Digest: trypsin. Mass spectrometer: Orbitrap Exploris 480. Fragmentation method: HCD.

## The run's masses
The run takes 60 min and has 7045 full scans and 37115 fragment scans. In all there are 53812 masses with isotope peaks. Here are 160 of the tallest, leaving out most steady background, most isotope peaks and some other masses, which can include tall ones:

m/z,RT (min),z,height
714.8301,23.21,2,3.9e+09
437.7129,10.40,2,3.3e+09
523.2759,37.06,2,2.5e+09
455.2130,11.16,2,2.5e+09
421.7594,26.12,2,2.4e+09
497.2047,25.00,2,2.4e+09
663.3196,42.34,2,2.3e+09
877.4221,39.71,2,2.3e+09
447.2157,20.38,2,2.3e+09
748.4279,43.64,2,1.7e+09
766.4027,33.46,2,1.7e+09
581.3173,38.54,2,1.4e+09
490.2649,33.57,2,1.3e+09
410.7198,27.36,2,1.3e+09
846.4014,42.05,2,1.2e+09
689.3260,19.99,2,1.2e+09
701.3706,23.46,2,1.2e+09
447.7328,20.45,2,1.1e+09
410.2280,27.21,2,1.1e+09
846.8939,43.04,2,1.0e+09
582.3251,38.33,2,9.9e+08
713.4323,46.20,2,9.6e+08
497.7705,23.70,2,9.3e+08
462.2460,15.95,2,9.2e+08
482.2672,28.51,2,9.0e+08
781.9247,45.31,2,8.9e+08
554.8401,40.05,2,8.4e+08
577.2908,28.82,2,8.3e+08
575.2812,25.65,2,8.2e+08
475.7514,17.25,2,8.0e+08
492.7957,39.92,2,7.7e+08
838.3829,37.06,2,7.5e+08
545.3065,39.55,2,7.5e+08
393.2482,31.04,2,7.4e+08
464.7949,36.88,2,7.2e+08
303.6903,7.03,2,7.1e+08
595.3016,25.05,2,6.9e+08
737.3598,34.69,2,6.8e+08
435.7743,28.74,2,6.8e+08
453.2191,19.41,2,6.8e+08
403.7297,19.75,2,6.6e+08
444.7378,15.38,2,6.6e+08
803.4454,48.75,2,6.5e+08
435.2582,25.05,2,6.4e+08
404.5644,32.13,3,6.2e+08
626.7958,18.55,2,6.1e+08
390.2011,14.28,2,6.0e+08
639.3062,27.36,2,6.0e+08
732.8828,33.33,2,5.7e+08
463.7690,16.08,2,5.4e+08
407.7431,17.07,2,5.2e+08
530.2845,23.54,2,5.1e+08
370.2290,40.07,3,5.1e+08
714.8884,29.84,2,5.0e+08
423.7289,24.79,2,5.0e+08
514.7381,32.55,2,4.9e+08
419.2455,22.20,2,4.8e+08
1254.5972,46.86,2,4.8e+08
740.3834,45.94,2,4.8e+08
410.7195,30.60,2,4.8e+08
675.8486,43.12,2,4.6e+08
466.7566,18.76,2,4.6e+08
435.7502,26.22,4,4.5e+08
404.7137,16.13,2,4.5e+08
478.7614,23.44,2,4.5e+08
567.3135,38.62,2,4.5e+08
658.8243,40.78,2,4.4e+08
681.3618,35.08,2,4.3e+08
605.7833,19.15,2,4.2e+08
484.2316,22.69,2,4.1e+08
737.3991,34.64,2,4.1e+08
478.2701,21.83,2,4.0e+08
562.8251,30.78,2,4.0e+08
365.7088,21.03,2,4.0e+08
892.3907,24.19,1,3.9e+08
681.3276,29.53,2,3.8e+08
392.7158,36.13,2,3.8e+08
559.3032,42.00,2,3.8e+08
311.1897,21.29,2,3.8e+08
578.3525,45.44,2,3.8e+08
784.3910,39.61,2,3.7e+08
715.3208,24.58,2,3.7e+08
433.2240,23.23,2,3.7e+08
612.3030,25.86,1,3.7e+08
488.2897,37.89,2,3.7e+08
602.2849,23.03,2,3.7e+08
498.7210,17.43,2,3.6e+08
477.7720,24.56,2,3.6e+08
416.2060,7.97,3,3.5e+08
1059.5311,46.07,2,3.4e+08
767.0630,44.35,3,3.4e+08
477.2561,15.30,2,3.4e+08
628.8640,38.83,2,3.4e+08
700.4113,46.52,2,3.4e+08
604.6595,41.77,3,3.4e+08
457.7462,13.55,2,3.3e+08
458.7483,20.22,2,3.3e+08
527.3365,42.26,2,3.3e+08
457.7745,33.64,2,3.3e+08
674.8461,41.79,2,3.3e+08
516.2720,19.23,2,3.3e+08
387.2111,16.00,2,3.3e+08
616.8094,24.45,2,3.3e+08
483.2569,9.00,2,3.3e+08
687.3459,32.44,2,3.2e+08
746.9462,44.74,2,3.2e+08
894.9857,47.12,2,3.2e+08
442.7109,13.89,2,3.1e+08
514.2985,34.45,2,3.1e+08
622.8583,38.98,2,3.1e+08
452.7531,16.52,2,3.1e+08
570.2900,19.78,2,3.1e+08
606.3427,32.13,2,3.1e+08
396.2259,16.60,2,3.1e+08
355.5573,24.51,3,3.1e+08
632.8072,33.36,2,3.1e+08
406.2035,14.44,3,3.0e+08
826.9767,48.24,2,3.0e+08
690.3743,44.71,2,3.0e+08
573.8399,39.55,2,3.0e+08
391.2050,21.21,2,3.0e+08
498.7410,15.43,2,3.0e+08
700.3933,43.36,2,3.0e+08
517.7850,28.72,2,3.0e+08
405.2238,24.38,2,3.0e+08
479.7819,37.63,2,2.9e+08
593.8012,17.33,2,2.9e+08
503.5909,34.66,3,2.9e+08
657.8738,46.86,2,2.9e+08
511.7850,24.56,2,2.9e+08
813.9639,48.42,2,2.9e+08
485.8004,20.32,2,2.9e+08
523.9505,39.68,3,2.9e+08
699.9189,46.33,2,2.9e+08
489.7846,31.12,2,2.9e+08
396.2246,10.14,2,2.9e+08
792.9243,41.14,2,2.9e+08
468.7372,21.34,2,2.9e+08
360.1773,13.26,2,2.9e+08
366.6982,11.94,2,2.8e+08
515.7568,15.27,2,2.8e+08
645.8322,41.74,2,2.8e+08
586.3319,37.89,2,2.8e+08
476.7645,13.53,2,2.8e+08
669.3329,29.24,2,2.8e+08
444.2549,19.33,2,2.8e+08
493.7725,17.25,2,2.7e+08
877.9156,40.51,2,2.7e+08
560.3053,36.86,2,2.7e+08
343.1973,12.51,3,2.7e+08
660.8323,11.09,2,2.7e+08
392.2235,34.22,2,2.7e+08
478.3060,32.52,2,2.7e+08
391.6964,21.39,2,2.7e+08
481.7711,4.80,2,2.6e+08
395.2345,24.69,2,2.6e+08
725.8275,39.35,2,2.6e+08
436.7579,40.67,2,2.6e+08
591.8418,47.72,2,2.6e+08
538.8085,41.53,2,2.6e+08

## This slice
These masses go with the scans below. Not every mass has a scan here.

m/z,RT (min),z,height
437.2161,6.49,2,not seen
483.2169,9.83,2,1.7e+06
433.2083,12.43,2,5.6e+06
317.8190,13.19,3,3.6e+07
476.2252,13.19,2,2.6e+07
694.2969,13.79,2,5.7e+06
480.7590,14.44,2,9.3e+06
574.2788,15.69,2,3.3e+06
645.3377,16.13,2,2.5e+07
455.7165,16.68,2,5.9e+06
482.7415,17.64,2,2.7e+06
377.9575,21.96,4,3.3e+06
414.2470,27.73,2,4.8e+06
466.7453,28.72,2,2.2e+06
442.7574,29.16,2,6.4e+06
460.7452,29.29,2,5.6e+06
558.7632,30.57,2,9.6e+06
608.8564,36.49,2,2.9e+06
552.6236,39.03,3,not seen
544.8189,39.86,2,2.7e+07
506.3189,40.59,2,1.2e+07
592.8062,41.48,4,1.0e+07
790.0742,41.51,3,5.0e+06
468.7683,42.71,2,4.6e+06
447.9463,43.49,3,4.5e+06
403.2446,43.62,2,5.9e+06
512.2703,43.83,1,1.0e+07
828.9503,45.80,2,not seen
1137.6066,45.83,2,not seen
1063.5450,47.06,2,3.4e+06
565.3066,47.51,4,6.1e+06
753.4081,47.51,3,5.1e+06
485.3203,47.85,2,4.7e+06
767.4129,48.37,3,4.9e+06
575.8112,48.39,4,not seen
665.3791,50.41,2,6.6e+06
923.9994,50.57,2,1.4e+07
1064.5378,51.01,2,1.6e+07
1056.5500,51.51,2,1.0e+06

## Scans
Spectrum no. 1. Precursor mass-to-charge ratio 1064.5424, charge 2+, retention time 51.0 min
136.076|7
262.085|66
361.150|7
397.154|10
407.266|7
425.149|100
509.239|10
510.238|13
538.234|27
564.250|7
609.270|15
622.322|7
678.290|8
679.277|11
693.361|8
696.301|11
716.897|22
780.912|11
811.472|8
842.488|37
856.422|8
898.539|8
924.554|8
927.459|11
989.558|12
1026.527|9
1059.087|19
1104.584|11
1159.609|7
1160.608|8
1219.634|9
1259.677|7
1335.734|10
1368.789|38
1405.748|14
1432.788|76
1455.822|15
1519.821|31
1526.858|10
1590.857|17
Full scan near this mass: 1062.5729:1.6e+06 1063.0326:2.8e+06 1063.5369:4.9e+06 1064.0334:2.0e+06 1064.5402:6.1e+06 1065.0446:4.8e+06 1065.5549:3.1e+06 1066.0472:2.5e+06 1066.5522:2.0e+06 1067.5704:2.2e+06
Fragment ions:
509.239: y5+
622.322: y6+ +I
693.361: y7+ +A
856.422: y8+ +Y
927.459: y9+ +A
1026.527: y10+ +V
1335.734: y13+ +PLV
1432.788: y14+ +P
716.897: y14++
1519.821: y15+ +S
1590.857: y16+ +A
262.085: b2+ +M(ox)N
425.149: b3+ +Y
538.234: b4+ +L
609.270: b5+ +A
696.301: b6+ +S
1368.789: y14-CH4SO+
1455.822: y15-CH4SO+
1526.858: y16-CH4SO+
361.150: b3-CH4SO+
678.290: b6-H2O+
679.277: b6-NH3+
397.154: a3+
510.238: a4+
407.266: int(PPLV)
136.076: Imm-Y
Candidate: M(ox)NYLASPPLVVAYAIAGSM(ox)K, probability 99%

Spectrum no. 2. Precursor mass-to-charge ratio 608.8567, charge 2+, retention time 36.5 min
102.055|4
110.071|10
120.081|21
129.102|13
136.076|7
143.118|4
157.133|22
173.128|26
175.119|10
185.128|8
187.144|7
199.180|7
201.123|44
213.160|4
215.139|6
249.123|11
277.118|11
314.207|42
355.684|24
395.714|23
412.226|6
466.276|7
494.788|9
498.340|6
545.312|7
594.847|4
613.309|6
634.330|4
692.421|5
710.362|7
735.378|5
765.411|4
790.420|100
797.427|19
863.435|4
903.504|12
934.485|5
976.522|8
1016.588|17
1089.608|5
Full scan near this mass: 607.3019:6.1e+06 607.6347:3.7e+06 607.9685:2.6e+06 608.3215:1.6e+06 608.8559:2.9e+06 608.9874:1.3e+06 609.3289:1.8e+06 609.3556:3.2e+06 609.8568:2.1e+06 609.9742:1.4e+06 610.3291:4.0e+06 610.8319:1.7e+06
Fragment ions:
175.119: y1+ +R
790.420: y6+
395.714: y6++
903.504: y7+ +I
1016.588: y8+ +L
201.123: b2+ +TV
314.207: b3+ +L
173.128: a2+
213.160: int(VL)
249.123: int(FE-CO)
277.118: int(FE)
102.055: Imm-E
120.081: Imm-F
Candidate: TVLIPFENKR, probability 90%

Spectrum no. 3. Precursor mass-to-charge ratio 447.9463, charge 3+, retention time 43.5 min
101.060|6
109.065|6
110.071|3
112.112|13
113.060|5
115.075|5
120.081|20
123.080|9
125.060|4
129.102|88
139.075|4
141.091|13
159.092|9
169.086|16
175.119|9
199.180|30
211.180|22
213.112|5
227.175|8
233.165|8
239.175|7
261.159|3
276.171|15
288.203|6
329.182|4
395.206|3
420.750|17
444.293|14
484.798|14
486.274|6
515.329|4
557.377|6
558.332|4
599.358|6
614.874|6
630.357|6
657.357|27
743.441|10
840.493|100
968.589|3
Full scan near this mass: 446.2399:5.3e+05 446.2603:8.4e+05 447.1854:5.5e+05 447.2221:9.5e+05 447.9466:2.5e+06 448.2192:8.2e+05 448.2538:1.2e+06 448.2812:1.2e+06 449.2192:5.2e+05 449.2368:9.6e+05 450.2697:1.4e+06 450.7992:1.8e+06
Fragment ions:
175.119: y1+ +R
444.293: y4+ +GLV
557.377: y5+ +L
743.441: y7+ +GE
840.493: y8+ +P
420.750: y8++
968.589: y9+ +K
484.798: y9++
558.332: y10++ +F
614.874: y11++ +L
227.175: b2+ +IL
199.180: a2+
233.165: int(LF-CO)
261.159: int(LF)
276.171: int(FK)
120.081: Imm-F
Candidate: ILFKPGELGLVR, probability 99%

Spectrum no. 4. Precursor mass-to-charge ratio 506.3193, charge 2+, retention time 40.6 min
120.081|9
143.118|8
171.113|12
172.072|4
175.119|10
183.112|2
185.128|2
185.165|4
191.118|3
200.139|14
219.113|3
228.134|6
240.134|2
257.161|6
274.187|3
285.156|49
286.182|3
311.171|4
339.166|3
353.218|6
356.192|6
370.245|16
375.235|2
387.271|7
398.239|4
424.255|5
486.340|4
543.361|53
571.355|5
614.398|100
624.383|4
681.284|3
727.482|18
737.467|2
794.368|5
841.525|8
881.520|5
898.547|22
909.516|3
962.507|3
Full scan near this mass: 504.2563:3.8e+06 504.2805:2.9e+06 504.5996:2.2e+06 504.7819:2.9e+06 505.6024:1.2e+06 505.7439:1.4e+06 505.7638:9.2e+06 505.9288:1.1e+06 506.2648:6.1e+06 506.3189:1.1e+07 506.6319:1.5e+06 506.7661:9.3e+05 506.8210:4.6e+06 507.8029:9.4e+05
Fragment ions:
175.119: y1+ +R
274.187: y2+ +V
387.271: y3+ +L
486.340: y4+ +V
543.361: y5+ +G
614.398: y6+ +A
727.482: y7+ +I
841.525: y8+ +N
898.547: y9+ +G
171.113: b2+ +LG
285.156: b3+ +N
398.239: b4+ +I
370.245: y3-NH3+
881.520: y9-NH3+
143.118: a2+
257.161: a3+
172.072: int(GN)
185.128: int(IA)
200.139: int(NI-CO)
228.134: int(NI)
356.192: int(GNIA)
Candidate: LGNIAGVLVR, probability 99%

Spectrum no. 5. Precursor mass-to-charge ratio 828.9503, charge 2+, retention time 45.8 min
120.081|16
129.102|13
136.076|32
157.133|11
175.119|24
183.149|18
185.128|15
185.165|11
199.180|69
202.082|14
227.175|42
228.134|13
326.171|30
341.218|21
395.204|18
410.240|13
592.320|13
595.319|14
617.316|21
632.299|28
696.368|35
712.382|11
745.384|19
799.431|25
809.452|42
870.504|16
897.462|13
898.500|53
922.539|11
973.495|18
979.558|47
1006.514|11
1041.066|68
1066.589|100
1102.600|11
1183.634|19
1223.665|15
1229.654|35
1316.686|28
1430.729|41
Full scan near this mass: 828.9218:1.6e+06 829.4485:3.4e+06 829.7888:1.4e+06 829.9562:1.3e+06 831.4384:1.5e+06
Fragment ions:
175.119: y1+ +R
395.204: y3+ +GY
595.319: y5+ +TV
696.368: y6+ +T
809.452: y7+ +L
922.539: y8+ +L
979.558: y9+ +G
1066.589: y10+ +S
1229.654: y11+ +Y
1316.686: y12+ +S
1430.729: y13+ +N
227.175: b2+ +II
341.218: b3+ +N
410.240: b4-H2O+
199.180: a2+
202.082: int(NS)
228.134: int(IN)
136.076: Imm-Y
Candidate: IINSYSGLLTTVGYR, probability 99%

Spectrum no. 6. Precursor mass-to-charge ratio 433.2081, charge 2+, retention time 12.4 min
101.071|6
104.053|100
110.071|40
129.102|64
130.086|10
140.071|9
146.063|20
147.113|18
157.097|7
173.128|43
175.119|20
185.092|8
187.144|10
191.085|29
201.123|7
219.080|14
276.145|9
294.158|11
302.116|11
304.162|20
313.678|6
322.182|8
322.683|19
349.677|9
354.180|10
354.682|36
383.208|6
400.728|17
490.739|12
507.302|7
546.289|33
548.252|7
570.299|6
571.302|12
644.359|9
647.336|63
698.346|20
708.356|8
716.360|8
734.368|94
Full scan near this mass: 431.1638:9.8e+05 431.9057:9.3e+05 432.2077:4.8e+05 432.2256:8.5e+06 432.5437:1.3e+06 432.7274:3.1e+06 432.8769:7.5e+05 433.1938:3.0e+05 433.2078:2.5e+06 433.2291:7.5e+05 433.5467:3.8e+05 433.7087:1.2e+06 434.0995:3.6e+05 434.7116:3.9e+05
Fragment ions:
175.119: y1+ +R
304.162: y2+ +E
546.289: y4+ +IE
647.336: y5+ +T
734.368: y6+ +S
219.080: b2+ +MS
716.360: y6-H2O+
302.116: b3-H2O+
191.085: a2+
104.053: Imm-M
Candidate: MSTIEER, probability 99%

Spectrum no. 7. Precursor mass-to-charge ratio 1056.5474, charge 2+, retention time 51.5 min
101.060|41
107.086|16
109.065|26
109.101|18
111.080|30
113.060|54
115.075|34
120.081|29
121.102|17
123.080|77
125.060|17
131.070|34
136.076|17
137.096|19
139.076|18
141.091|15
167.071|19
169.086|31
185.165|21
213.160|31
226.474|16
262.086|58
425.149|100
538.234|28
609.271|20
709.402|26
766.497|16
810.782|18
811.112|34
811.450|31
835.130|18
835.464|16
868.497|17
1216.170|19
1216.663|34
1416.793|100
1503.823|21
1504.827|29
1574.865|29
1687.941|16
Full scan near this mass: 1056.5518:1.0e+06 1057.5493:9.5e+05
Compared with scan 1, the neutral mass is about 15.99 Da lighter. Shared peaks include scan 1's b2+, b3+, b4+ and b5+. Moved by the same mass: that scan's y14+ to 1416.793, y15+ to 1503.823, y16+ to 1574.865.
Fragment ions:
1416.793: y14+
1503.823: y15+ +S
1574.865: y16+ +A
1687.941: y17+ +L
262.086: b2+ +M(ox)N
425.149: b3+ +Y
538.234: b4+ +L
609.271: b5+ +A
835.464: y17-H2O++
136.076: Imm-Y
1504.827: y15+ M+1
Candidate: M(ox)NYLASPPLVVAYAIAGSMK, probability 90%

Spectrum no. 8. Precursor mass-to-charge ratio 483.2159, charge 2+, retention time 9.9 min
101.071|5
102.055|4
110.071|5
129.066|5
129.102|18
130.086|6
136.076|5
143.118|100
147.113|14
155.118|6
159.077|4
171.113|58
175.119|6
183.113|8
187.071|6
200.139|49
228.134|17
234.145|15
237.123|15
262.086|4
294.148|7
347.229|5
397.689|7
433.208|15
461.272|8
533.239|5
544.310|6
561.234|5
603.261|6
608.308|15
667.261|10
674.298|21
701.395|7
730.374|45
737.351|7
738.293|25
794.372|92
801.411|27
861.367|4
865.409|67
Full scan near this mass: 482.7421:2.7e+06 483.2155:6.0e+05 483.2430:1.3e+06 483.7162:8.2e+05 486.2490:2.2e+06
Fragment ions:
147.113: y1+ +K
294.148: y2+ +M(ox)
667.261: y5+ +DEE
738.293: y6+ +A
228.134: b2+ +NL
129.102: y1-H2O+
130.086: y1-NH3+
603.261: y5-CH4SO+
674.298: y6-CH4SO+
200.139: a2+
102.055: Imm-E
Candidate: NLADEEM(ox)K, probability 99%
Further peaks fit a co-eluting peptide: VAGEM(ox)NLSK, charge 2, m/z 482.74; its peaks: b2+ 171.113, y2+ 234.145, y3+ 347.229, y4+ 461.272, y5+ 608.308, y6+ 737.351, y7+ 794.372, y8+ 865.409

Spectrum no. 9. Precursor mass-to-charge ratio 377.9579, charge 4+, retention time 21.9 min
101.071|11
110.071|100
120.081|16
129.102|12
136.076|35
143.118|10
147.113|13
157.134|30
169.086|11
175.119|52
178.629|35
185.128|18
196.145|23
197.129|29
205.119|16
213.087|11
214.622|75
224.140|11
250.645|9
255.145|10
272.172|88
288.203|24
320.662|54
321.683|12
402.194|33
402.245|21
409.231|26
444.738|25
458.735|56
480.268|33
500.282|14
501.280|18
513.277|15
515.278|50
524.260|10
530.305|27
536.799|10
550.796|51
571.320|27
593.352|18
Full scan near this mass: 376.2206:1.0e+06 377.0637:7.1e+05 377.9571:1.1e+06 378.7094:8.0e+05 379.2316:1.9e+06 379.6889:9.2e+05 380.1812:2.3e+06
Fragment ions:
175.119: y1+ +R
272.172: y2+ +P
409.231: y3+ +H
205.119: y3++
480.268: y4+ +A
593.352: y5+ +L
214.622: b3++ +RRD
320.662: b5++ +PD
402.194: b6++ +Y
458.735: b7++ +L
515.278: b8++ +L
550.796: b9++ +A
255.145: y2-NH3+
157.134: int(LA-CO)
185.128: int(LA)
213.087: int(DP)
110.071: Imm-H
136.076: Imm-Y
Candidate: RRDPDYLLAHPR, probability 99%

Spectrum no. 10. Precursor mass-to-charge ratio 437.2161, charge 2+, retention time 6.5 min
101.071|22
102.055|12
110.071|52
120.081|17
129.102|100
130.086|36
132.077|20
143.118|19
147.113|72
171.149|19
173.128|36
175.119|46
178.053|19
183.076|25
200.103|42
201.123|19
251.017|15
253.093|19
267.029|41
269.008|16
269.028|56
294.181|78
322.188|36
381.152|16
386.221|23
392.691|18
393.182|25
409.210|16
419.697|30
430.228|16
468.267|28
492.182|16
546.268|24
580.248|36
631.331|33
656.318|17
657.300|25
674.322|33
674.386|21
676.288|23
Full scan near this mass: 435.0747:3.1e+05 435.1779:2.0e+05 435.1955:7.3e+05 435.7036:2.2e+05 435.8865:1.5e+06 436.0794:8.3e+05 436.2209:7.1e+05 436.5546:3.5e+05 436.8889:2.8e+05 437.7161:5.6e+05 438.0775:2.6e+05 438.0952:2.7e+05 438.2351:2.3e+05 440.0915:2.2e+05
Fragment ions:
147.113: y1+ +K
294.181: y2+ +F
409.210: y3+ +D
546.268: y4+ +H
674.322: y5+ +Q
200.103: b2+ +AQ
580.248: b5+ +QHD
129.102: y1-H2O+
130.086: y1-NH3+
656.318: y5-H2O+
657.300: y5-NH3+
392.691: y6-H2O++
393.182: y6-NH3++
183.076: b2-NH3+
253.093: int(HD)
381.152: int(QHD)
101.071: Imm-Q
110.071: Imm-H
120.081: Imm-F
Candidate: AQQHDFK, probability 99%

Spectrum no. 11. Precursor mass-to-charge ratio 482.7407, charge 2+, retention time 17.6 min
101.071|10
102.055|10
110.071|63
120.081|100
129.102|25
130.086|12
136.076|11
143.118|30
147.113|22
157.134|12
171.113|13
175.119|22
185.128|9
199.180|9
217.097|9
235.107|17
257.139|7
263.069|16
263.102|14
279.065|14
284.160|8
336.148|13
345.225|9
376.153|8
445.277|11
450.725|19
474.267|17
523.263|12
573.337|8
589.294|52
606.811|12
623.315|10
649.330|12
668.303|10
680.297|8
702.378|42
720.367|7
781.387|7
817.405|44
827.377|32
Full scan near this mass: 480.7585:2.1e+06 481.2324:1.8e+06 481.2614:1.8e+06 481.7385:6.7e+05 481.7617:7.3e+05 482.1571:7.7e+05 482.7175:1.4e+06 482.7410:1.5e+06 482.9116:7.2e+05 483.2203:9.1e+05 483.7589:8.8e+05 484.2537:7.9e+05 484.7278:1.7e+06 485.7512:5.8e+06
Fragment ions:
147.113: y1+ +K
445.277: y4+ +ANI
573.337: y5+ +Q
702.378: y6+ +E
817.405: y7+ +D
263.102: b2+ +FD
129.102: y1-H2O+
130.086: y1-NH3+
235.107: a2+
101.071: Imm-Q
102.055: Imm-E
120.081: Imm-F
Candidate: FDEQANIK, probability 99%
Further peaks fit a co-eluting peptide: M(ox)DIDEAVR, charge 2, m/z 482.72; its peaks: y1+ 175.119, b2+ 263.069, y3+ 345.225, b3+ 376.153, y4+ 474.267, y5+ 589.294

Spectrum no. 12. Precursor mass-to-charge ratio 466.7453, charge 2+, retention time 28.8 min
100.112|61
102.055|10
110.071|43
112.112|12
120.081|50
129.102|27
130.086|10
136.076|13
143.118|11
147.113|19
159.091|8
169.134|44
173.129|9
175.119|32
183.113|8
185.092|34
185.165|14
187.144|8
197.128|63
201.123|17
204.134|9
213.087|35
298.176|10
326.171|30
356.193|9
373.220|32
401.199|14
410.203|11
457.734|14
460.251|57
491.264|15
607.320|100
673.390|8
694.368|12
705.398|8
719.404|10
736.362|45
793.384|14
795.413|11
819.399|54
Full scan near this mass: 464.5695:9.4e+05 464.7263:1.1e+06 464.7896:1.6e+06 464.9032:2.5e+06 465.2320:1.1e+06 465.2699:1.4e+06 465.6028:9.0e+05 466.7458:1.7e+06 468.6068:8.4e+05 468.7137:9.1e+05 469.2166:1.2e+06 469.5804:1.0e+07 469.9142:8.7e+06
Fragment ions:
175.119: y1+ +R
373.220: y3+ +PT
460.251: y4+ +S
607.320: y5+ +F
736.362: y6+ +E
793.384: y7+ +G
197.128: b2+ +(+26)-LG
326.171: b3+ +E
356.193: y3-NH3+
112.112: a1+
169.134: a2+
298.176: a3+
185.092: int(SP)
102.055: Imm-E
120.081: Imm-F
Candidate: (+26)-LGEFSPTR, probability 65%; anything else, probability 35%

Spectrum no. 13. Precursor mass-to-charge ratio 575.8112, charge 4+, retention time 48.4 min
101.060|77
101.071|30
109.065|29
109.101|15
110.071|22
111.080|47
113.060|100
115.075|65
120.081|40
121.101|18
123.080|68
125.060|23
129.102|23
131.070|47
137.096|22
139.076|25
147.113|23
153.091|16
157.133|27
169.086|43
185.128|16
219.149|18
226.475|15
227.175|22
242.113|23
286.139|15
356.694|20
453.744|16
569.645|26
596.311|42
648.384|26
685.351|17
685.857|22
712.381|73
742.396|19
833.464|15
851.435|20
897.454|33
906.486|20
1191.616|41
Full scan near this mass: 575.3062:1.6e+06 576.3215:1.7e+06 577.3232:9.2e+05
Fragment ions:
147.113: y1+ +K
712.381: y6+
356.694: y6++
897.454: y8+ +GQ
242.113: b2+ +(+26)-TN
906.486: b8+
453.744: b8++
1191.616: b11+ +IGD
596.311: b11++
129.102: y1-H2O+
648.384: y6-CH4SO+
833.464: y8-CH4SO+
286.139: int(IGD)
101.071: Imm-Q
110.071: Imm-H
120.081: Imm-F
Candidate: (+26)-TNVPHIFAIGDIVGQPM(ox)LAHK, probability 35%; anything else, probability 65%

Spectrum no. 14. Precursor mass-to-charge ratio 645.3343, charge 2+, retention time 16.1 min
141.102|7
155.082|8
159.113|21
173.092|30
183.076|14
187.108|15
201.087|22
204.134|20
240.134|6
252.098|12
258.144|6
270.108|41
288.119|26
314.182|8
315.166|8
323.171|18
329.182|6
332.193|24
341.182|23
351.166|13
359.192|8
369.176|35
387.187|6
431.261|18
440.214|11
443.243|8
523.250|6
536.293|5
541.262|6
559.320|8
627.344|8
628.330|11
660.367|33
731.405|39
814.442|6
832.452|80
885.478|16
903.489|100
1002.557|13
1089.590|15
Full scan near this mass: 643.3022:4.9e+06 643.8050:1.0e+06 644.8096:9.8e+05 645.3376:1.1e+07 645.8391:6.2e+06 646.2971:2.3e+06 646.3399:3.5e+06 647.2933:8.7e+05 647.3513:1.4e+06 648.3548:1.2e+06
Fragment ions:
204.134: y2+ +GK
332.193: y3+ +Q
431.261: y4+ +V
559.320: y5+ +Q
660.367: y6+ +T
731.405: y7+ +A
832.452: y8+ +T
903.489: y9+ +A
1002.557: y10+ +V
1089.590: y11+ +S
201.087: b2+ +EA
288.119: b3+ +S
387.187: b4+ +V
187.108: y2-NH3+
314.182: y3-H2O+
315.166: y3-NH3+
814.442: y8-H2O+
885.478: y9-H2O+
443.243: y9-H2O++
536.293: y11-H2O++
183.076: b2-H2O+
270.108: b3-H2O+
369.176: b4-H2O+
440.214: b5-H2O+
541.262: b6-H2O+
173.092: a2+
359.192: a4+
240.134: int(ASV-H2O)
258.144: int(ASV)
329.182: int(TQV)
Candidate: EASVATATQVQGK, probability 90%

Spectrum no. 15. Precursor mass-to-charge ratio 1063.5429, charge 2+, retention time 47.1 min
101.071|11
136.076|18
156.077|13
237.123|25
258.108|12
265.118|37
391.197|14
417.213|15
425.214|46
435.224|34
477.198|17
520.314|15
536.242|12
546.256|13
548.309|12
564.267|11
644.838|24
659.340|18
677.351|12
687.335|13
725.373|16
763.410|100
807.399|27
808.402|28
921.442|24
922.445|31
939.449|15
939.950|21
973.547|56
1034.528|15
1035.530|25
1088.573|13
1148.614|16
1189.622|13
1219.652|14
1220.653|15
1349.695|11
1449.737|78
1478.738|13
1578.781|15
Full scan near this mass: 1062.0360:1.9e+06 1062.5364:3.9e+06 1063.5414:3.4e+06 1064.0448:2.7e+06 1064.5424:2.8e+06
Fragment ions:
807.399: y7+
921.442: y8+ +N
1034.528: y9+ +L
939.950: y16-H2O++
101.071: Imm-Q
136.076: Imm-Y
808.402: y7+ M+1
922.445: y8+ M+1
1035.530: y9+ M+1
Candidate: LIQEYEEALLNPYTAAER at M+3, probability 60%; VHRADGGWRMTALGTPANGR at M+3, probability 15%; anything else, probability 25%
The evidence is split between these peptides.

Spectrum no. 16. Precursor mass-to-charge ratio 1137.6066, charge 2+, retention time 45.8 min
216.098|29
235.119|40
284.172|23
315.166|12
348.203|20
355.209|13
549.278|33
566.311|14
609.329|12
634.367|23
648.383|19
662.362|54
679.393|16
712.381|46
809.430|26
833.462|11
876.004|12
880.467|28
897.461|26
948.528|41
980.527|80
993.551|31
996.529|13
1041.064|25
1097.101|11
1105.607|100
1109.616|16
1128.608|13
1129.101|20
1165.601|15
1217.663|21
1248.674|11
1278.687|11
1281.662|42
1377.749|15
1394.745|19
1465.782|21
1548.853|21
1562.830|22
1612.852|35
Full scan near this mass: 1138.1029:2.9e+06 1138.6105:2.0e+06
Fragment ions:
284.172: y2+ +HK
355.209: y3+ +A
712.381: y6+ +PM(ox)L
897.461: y8+ +GQ
996.529: y9+ +V
1109.616: y10+ +I
1281.662: y12+ +GD
1394.745: y13+ +I
1465.782: y14+ +A
1612.852: y15+ +F
980.527: y18++ +PHI
216.098: b2+ +TN
315.166: b3+ +V
549.278: b5+ +PH
662.362: b6+ +I
809.430: b7+ +F
880.467: b8+ +A
993.551: b9+ +I
1165.601: b11+ +GD
1278.687: b12+ +I
1377.749: b13+ +V
1562.830: b15+ +GQ
648.383: y6-CH4SO+
833.462: y8-CH4SO+
1217.663: y12-CH4SO+
1548.853: y15-CH4SO+
948.528: y18-CH4SO++
634.367: a6+
1105.607: prec-CH4SO++
1128.608: prec-H2O++
1129.101: prec-NH3++
235.119: int(PH)
348.203: int(PHI)
566.311: int(PHIFA)
679.393: int(PHIFAI)
Candidate: TNVPHIFAIGDIVGQPM(ox)LAHK, probability 99%

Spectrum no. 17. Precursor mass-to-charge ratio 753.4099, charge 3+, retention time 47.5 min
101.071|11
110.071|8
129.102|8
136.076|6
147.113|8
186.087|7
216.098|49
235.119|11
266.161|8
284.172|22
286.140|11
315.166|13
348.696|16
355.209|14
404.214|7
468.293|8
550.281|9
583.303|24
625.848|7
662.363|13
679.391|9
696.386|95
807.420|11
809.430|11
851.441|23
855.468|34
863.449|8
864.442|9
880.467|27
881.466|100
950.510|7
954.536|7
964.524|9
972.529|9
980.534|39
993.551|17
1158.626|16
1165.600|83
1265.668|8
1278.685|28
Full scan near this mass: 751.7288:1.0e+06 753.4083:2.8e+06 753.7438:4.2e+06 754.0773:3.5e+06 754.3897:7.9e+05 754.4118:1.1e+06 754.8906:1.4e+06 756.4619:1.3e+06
Against scan 16, this peptide measures about 15.99 Da lighter. The peaks in common include that scan's b6+, b7+, b8+, b9+, b11+, b12+, y2+ and y3+. Moved by the same mass, divided by the ion's charge: scan 16's y6+ to 696.386, y8+ to 881.466, y9+ to 980.534, y12+ to 1265.668, y18++ to 972.529.
Fragment ions:
147.113: y1+ +K
284.172: y2+ +H
355.209: y3+ +A
468.293: y4+ +L
696.386: y6+ +PM
348.696: y6++
881.466: y8+ +GQ
980.534: y9+ +V
1265.668: y12+ +GDI
855.468: y16++
972.529: y18++ +PH
216.098: b2+ +TN
315.166: b3+ +V
662.363: b6+ +PHI
809.430: b7+ +F
880.467: b8+ +A
993.551: b9+ +I
1165.600: b11+ +GD
583.303: b11++
1278.685: b12+ +I
129.102: y1-H2O+
266.161: y2-H2O+
807.420: y7-NH3+
404.214: y7-NH3++
864.442: y8-NH3+
186.087: int(GQ)
235.119: int(PH)
286.140: int(IGD)
550.281: int(PMLAH)
679.391: int(PHIFAI)
101.071: Imm-Q
110.071: Imm-H
Candidate: TNVPHIFAIGDIVGQPMLAHK, probability 99%

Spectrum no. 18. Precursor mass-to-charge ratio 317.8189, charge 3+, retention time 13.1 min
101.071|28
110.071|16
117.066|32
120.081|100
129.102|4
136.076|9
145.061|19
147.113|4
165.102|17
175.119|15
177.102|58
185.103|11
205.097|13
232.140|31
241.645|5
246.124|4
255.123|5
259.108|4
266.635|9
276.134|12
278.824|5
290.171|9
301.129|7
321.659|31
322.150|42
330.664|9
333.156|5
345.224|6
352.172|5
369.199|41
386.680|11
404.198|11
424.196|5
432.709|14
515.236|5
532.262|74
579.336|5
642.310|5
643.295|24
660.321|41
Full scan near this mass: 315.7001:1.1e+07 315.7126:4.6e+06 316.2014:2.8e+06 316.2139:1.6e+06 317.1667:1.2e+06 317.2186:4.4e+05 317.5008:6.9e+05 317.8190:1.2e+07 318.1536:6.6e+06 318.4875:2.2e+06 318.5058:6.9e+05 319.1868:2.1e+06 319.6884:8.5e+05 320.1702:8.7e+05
Fragment ions:
175.119: y1+ +R
232.140: y2+ +G
369.199: y3+ +H
185.103: y3++
532.262: y4+ +Y
266.635: y4++
660.321: y5+ +Q
330.664: y5++
404.198: y6++ +F
432.709: y7++ +G
145.061: b2+ +SG
352.172: y3-NH3+
515.236: y4-NH3+
643.295: y5-NH3+
322.150: y5-NH3++
424.196: y7-NH3++
117.066: a2+
177.102: int(GF-CO)
205.097: int(GF)
276.134: int(FQ)
301.129: int(YH)
333.156: int(GFQ)
101.071: Imm-Q
110.071: Imm-H
120.081: Imm-F
136.076: Imm-Y
Candidate: SGFQYHGR, probability 99%

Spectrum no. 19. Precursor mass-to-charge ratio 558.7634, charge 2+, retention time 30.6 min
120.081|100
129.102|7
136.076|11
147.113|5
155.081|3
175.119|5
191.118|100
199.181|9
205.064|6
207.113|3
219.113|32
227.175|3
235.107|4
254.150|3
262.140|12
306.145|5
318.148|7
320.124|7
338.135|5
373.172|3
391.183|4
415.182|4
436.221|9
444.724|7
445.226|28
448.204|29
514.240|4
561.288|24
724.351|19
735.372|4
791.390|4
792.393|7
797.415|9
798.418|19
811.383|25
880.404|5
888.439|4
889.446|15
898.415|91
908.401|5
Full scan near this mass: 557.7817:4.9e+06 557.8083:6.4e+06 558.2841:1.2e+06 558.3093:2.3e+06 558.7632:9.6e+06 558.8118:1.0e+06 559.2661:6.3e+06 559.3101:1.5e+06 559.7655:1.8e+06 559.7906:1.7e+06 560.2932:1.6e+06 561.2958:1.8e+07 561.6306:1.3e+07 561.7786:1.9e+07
Fragment ions:
147.113: y1+ +K
262.140: y2+ +D
391.183: y3+ +E
448.204: y4+ +G
561.288: y5+ +L
724.351: y6+ +Y
811.383: y7+ +S
898.415: y8+ +S
219.113: b2+ +AF
306.145: b3+ +S
129.102: y1-H2O+
373.172: y3-H2O+
880.404: y8-H2O+
514.240: y9-H2O++
191.118: a2+
207.113: int(FS-CO)
235.107: int(FS)
320.124: int(SSY-H2O)
338.135: int(SSY)
415.182: int(LGED)
120.081: Imm-F
136.076: Imm-Y
Candidate: AFSSYLGEDK, probability 99%

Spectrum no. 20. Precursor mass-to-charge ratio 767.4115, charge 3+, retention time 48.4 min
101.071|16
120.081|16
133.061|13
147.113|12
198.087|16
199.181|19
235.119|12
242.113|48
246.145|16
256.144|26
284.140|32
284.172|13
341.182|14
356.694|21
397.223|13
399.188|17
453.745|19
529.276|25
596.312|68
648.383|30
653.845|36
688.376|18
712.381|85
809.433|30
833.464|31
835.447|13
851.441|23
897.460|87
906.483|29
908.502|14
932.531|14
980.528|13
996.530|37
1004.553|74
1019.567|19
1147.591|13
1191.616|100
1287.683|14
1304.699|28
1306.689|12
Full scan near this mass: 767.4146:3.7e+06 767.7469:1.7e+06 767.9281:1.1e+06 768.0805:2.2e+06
Fragment ions:
147.113: y1+ +K
284.172: y2+ +H
712.381: y6+
356.694: y6++
897.460: y8+ +GQ
996.530: y9+ +V
980.528: y18++
242.113: b2+ +(+26)-TN
341.182: b3+ +V
688.376: b6+ +PHI
835.447: b7+ +F
906.483: b8+ +A
453.745: b8++
1019.567: b9+ +I
1191.616: b11+ +GD
596.312: b11++
1304.699: b12+ +I
648.383: y6-CH4SO+
833.464: y8-CH4SO+
932.531: y9-CH4SO+
1287.683: b12-NH3+
235.119: int(PH)
101.071: Imm-Q
120.081: Imm-F
Candidate: (+26)-TNVPHIFAIGDIVGQPM(ox)LAHK, probability 40%; anything else, probability 60%

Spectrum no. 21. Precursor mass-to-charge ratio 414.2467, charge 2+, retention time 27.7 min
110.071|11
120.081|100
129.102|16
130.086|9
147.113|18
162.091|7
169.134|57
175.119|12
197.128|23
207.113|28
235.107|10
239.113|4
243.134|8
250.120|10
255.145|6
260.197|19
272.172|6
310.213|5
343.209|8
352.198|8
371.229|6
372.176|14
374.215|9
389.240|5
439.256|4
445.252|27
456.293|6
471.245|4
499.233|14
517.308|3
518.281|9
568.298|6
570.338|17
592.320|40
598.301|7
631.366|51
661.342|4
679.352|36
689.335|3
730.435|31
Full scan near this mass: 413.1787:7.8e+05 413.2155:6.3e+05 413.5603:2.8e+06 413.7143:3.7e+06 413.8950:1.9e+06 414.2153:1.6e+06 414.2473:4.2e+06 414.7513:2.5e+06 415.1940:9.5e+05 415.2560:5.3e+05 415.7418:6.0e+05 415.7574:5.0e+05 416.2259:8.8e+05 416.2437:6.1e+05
Fragment ions:
147.113: y1+ +K
260.197: y2+ +L
389.240: y3+ +E
518.281: y4+ +E
631.366: y5+ +L
730.435: y6+ +V
197.128: b2+ +PV
310.213: b3+ +L
439.256: b4+ +E
568.298: b5+ +E
129.102: y1-H2O+
130.086: y1-NH3+
371.229: y3-H2O+
169.134: a2+
372.176: int(LEE)
471.245: int(VLEE)
Candidate: PVLEELK, probability 90%
Further peaks fit a co-eluting peptide: HTIM(ox)VANLAPR, charge 3, m/z 413.56; its peaks: y1+ 175.119, b2+ 239.113, y2+ 272.172, y3+ 343.209, b3+ 352.198, y4+ 456.293, b4+ 499.233, y5+ 570.338, b5+ 598.301

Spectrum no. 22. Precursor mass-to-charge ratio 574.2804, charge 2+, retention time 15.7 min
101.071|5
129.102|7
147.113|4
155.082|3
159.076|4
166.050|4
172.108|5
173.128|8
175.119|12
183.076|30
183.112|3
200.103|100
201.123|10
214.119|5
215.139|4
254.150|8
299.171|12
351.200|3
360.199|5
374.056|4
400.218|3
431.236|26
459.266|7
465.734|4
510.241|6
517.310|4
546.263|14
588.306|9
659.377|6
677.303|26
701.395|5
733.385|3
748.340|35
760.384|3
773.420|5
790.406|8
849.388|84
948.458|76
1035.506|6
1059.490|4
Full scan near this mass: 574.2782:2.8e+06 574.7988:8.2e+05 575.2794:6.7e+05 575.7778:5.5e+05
Fragment ions:
175.119: y1+ +R
360.199: y3+ +GQ
431.236: y4+ +A
546.263: y5+ +D
677.303: y6+ +M
748.340: y7+ +A
849.388: y8+ +T
948.458: y9+ +V
200.103: b2+ +AQ
299.171: b3+ +V
400.218: b4+ +T
1059.490: y10-NH3+
183.076: b2-NH3+
172.108: a2+
173.128: int(VT-CO)
183.112: int(VT-H2O)
201.123: int(VT)
101.071: Imm-Q
Candidate: AQVTAMDAGQR, probability 99%

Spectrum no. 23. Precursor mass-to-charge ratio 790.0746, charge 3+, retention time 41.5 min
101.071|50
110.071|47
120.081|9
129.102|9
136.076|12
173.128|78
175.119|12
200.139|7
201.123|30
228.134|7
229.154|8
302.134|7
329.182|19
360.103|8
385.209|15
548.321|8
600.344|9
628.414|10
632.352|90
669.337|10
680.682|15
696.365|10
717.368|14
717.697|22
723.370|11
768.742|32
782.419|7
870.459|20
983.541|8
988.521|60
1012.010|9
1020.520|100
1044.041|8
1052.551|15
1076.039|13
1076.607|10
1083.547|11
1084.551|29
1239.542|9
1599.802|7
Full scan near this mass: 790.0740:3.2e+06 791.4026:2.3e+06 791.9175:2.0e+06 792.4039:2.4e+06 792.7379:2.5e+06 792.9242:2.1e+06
Fragment ions:
175.119: y1+ +R
632.352: y5+
385.209: y6++ +H
870.459: y7+ +T
983.541: y8+ +L
1020.520: y17++
680.682: y17+++
1084.551: y18++ +Q
723.370: y18+++
201.123: b2+ +SI
329.182: b3+ +Q
1599.802: b14+
988.521: y17-CH4SO++
1012.010: y17-NH3++
1052.551: y18-CH4SO++
1076.039: y18-NH3++
173.128: a2+
768.742: prec-CH4SO+++
360.103: int(DDE)
101.071: Imm-Q
110.071: Imm-H
120.081: Imm-F
Candidate: SIQPAM(ox)LRDDEILTHPVFNR, probability 90%

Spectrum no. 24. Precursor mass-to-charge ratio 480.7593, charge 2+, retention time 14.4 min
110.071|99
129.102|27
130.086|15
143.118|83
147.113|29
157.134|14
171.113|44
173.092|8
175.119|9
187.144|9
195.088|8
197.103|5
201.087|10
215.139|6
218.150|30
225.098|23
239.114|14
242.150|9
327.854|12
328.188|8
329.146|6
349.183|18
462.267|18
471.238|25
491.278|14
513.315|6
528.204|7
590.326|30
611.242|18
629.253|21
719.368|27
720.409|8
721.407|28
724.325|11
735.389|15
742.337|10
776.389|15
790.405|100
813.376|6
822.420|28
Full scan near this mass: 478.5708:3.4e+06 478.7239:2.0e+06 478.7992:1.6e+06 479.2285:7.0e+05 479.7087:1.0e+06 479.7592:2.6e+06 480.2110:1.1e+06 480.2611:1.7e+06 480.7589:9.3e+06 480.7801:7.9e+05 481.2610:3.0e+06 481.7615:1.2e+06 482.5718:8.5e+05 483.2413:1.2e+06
Fragment ions:
175.119: y1+ +R
349.183: y3+ +SS
462.267: y4+ +L
590.326: y5+ +Q
719.368: y6+ +E
790.405: y7+ +A
171.113: b2+ +AV
242.150: b3+ +A
143.118: a2+
329.146: int(AEQ)
Candidate: AVAEQLSSR, probability 99%

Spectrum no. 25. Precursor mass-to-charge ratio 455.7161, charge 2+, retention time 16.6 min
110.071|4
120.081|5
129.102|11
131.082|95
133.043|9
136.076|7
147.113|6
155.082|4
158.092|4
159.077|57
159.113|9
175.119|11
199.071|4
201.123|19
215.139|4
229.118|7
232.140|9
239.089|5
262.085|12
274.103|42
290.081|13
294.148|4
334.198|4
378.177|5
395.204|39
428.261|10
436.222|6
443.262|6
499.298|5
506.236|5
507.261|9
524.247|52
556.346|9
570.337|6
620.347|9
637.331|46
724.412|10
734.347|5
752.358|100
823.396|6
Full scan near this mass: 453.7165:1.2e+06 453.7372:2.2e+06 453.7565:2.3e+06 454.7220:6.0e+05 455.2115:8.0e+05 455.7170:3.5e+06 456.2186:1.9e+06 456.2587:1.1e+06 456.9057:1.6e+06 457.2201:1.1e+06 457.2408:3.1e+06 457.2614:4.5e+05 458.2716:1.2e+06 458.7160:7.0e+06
Fragment ions:
175.119: y1+ +R
232.140: y2+ +G
395.204: y3+ +Y
524.247: y4+ +E
637.331: y5+ +L
752.358: y6+ +D
823.396: y7+ +A
159.077: b2+ +SA
274.103: b3+ +D
158.092: y1-NH3+
378.177: y3-NH3+
506.236: y4-H2O+
734.347: y6-H2O+
131.082: a2+
201.123: int(DL-CO)
229.118: int(DL)
136.076: Imm-Y
Candidate: SADLEYGR, probability 99%

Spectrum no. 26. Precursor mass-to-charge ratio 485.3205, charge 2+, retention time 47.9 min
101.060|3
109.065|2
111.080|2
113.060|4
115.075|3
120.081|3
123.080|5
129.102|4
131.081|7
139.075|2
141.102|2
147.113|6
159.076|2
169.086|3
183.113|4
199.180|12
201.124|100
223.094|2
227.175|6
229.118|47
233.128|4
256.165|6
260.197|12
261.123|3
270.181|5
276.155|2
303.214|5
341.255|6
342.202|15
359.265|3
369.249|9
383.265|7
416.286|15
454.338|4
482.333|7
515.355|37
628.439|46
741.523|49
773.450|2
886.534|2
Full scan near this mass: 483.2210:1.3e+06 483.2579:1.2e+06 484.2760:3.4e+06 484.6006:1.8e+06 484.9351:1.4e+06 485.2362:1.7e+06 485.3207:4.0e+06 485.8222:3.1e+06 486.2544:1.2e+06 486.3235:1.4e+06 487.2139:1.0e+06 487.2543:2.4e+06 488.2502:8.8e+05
Fragment ions:
147.113: y1+ +K
260.197: y2+ +L
359.265: y3+ +V
416.286: y4+ +G
515.355: y5+ +V
628.439: y6+ +I
741.523: y7+ +L
229.118: b2+ +DL
342.202: b3+ +L
129.102: y1-H2O+
341.255: y3-H2O+
201.124: a2+
199.180: int(LL-CO)
227.175: int(LL)
256.165: int(VGV)
270.181: int(IVG)
369.249: int(IVGV)
383.265: int(LIVG)
Candidate: DLLIVGVLK, probability 99%

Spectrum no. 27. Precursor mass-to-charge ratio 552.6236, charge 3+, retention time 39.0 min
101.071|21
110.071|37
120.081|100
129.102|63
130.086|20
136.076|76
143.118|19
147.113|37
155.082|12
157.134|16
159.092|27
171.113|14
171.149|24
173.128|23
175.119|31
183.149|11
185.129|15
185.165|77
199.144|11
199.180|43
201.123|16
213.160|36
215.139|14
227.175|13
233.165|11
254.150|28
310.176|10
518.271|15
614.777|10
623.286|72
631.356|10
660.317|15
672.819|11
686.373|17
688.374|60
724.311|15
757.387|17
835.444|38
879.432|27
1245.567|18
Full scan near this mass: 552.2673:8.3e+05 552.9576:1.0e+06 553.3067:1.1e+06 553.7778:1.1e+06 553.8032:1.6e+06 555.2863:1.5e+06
Fragment ions:
147.113: y1+ +K
1245.567: y10+
623.286: y10++
672.819: y11++ +V
213.160: b2+ +LV
129.102: y1-H2O+
130.086: y1-NH3+
201.123: y2-NH3+
614.777: y10-NH3++
185.165: a2+
110.071: Imm-H
136.076: Imm-Y
159.092: Imm-W
Candidate: LVVVPNTHYWDNAK, probability 90%

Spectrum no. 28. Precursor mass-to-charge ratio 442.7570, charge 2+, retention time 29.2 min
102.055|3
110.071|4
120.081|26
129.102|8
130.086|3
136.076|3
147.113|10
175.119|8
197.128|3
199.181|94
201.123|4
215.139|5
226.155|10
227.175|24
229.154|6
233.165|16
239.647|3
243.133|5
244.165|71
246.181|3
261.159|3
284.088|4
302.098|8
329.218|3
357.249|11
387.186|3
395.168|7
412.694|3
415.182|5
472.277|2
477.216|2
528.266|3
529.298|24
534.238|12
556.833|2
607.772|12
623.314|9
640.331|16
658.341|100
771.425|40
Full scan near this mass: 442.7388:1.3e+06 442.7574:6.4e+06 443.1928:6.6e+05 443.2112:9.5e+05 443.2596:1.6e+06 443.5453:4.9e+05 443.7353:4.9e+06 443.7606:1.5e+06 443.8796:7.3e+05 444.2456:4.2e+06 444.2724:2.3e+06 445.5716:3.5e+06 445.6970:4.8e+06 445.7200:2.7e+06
Fragment ions:
147.113: y1+ +K
244.165: y2+ +P
357.249: y3+ +L
472.277: y4+ +D
529.298: y5+ +G
658.341: y6+ +E
771.425: y7+ +L
227.175: b2+ +LL
528.266: b5+ +EGD
129.102: y1-H2O+
130.086: y1-NH3+
226.155: y2-H2O+
640.331: y6-H2O+
199.181: a2+
215.139: int(LE-CO)
243.133: int(LE)
284.088: int(EGD-H2O)
302.098: int(EGD)
415.182: int(LEGD)
102.055: Imm-E
Candidate: LLEGDLPK, probability 99%

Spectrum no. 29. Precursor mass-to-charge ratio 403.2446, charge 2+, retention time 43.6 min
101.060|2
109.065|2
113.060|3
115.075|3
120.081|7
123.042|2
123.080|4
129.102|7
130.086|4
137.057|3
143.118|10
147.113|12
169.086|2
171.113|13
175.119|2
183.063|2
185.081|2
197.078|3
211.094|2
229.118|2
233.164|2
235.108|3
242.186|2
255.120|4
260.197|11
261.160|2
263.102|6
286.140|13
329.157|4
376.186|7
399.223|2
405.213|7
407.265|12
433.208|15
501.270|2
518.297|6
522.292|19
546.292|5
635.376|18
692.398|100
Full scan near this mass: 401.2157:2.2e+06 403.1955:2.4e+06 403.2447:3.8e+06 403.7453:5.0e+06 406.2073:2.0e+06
Fragment ions:
147.113: y1+ +K
260.197: y2+ +L
407.265: y3+ +F
522.292: y4+ +D
635.376: y5+ +I
692.398: y6+ +G
171.113: b2+ +LG
399.223: b4+ +ID
546.292: b5+ +F
129.102: y1-H2O+
130.086: y1-NH3+
242.186: y2-H2O+
143.118: a2+
518.297: a5+
229.118: int(ID)
233.164: int(FL-CO)
235.108: int(DF-CO)
261.160: int(FL)
263.102: int(DF)
286.140: int(GID)
376.186: int(IDF)
433.208: int(GIDF)
120.081: Imm-F
Candidate: LGIDFLK, probability 99%

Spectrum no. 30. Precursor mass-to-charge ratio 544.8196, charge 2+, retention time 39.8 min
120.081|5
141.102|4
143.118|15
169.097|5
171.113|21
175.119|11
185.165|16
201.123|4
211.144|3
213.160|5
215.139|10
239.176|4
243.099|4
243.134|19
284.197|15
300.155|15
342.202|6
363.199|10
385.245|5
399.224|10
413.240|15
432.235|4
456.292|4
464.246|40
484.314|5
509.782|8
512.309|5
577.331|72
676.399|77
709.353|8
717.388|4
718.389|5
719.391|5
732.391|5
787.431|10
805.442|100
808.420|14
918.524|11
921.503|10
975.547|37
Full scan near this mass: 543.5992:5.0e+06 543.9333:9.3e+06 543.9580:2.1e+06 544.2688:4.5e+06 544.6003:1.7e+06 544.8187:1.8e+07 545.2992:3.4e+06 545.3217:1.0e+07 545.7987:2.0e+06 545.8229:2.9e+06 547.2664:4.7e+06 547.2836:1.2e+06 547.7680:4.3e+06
Fragment ions:
175.119: y1+ +R
363.199: y3+ +ST
464.246: y4+ +T
577.331: y5+ +L
676.399: y6+ +V
805.442: y7+ +E
918.524: y8+ +I
975.547: y9+ +G
171.113: b2+ +LG
284.197: b3+ +I
413.240: b4+ +E
512.309: b5+ +V
787.431: y7-H2O+
143.118: a2+
385.245: a4+
484.314: a5+
185.165: int(VL-CO)
213.160: int(VL)
215.139: int(LT)
243.134: int(IE)
300.155: int(GIE)
342.202: int(IEV)
399.224: int(GIEV)
Candidate: LGIEVLTSTR, probability 99%

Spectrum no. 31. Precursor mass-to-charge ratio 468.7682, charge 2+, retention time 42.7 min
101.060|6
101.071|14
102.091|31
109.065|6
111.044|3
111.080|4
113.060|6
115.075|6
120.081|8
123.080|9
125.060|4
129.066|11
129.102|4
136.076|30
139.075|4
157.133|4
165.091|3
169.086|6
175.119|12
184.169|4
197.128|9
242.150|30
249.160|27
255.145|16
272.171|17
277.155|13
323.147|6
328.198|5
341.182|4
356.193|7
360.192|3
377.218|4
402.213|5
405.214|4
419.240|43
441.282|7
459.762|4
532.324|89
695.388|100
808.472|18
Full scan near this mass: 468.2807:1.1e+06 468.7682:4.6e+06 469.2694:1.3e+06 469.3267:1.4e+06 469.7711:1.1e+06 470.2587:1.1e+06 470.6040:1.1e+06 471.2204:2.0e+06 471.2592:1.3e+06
Fragment ions:
175.119: y1+ +R
272.171: y2+ +P
419.240: y3+ +F
532.324: y4+ +L
695.388: y5+ +Y
808.472: y6+ +L
129.066: b2+ +GA
242.150: b3+ +L
405.214: b4+ +Y
255.145: y2-NH3+
402.213: y3-NH3+
101.071: a2+
377.218: a4+
459.762: prec-H2O++
249.160: int(LY-CO)
277.155: int(LY)
120.081: Imm-F
136.076: Imm-Y
Candidate: GALYLFPR, probability 99%

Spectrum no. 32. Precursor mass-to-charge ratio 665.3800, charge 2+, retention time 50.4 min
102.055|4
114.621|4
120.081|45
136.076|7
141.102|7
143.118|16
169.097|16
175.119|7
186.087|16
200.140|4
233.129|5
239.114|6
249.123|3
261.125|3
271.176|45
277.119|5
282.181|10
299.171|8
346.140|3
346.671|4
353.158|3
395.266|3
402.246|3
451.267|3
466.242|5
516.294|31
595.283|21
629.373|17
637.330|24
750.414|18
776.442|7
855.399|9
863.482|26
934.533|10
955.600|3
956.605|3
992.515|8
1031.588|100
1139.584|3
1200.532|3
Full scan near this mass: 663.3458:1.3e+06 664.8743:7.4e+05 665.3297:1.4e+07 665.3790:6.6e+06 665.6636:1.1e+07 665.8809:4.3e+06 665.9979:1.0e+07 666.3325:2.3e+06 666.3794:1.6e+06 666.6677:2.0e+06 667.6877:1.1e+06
Fragment ions:
175.119: y1+ +R
451.267: y3+ +LY
637.330: y5+ +GE
750.414: y6+ +L
934.533: y8+ +AL
1031.588: y9+ +P
516.294: y9++
186.087: b3+ +AGG
299.171: b4+ +I
271.176: a4+
141.102: int(PA-CO)
169.097: int(PA)
282.181: int(IPA)
395.266: int(IPAL)
102.055: Imm-E
136.076: Imm-Y
Candidate: AGGIPALLGELYR, probability 99%
Further peaks fit a co-eluting peptide: THNLEPYFESFINNLR, charge 3, m/z 665.33; its peaks: b2+ 239.114, b3+ 353.158, y3+ 402.246, b4+ 466.242, b5+ 595.283, y5+ 629.373, y6+ 776.442, b7+ 855.399, y8+ 992.515, y9+ 1139.584

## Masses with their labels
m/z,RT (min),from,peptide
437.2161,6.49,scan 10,AQQHDFK
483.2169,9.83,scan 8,NLADEEM(ox)K
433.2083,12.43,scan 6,MSTIEER
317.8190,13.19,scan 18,SGFQYHGR
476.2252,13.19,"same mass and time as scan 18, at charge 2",SGFQYHGR
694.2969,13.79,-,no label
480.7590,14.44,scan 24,AVAEQLSSR
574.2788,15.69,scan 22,AQVTAMDAGQR
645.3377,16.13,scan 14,EASVATATQVQGK
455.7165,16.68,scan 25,SADLEYGR
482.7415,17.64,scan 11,FDEQANIK
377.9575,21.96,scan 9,RRDPDYLLAHPR
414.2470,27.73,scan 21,PVLEELK
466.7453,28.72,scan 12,(+26)-LGEFSPTR (uncertain)
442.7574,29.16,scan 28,LLEGDLPK
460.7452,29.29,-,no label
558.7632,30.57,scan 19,AFSSYLGEDK
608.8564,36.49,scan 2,TVLIPFENKR
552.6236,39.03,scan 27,LVVVPNTHYWDNAK
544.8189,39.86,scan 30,LGIEVLTSTR
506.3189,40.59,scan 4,LGNIAGVLVR
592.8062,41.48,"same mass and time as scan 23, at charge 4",SIQPAM(ox)LRDDEILTHPVFNR
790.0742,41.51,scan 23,SIQPAM(ox)LRDDEILTHPVFNR
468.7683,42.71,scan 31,GALYLFPR
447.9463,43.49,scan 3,ILFKPGELGLVR
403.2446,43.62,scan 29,LGIDFLK
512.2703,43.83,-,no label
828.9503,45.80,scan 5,IINSYSGLLTTVGYR
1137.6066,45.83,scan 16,TNVPHIFAIGDIVGQPM(ox)LAHK
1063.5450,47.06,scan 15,LIQEYEEALLNPYTAAER at M+3 (uncertain)
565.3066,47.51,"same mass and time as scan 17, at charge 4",TNVPHIFAIGDIVGQPMLAHK
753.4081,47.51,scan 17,TNVPHIFAIGDIVGQPMLAHK
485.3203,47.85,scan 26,DLLIVGVLK
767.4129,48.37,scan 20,(+26)-TNVPHIFAIGDIVGQPM(ox)LAHK (only a guess)
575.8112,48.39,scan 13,(+26)-TNVPHIFAIGDIVGQPM(ox)LAHK (only a guess)
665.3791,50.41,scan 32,AGGIPALLGELYR
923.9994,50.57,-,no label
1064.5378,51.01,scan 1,M(ox)NYLASPPLVVAYAIAGSM(ox)K
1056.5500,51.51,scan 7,M(ox)NYLASPPLVVAYAIAGSMK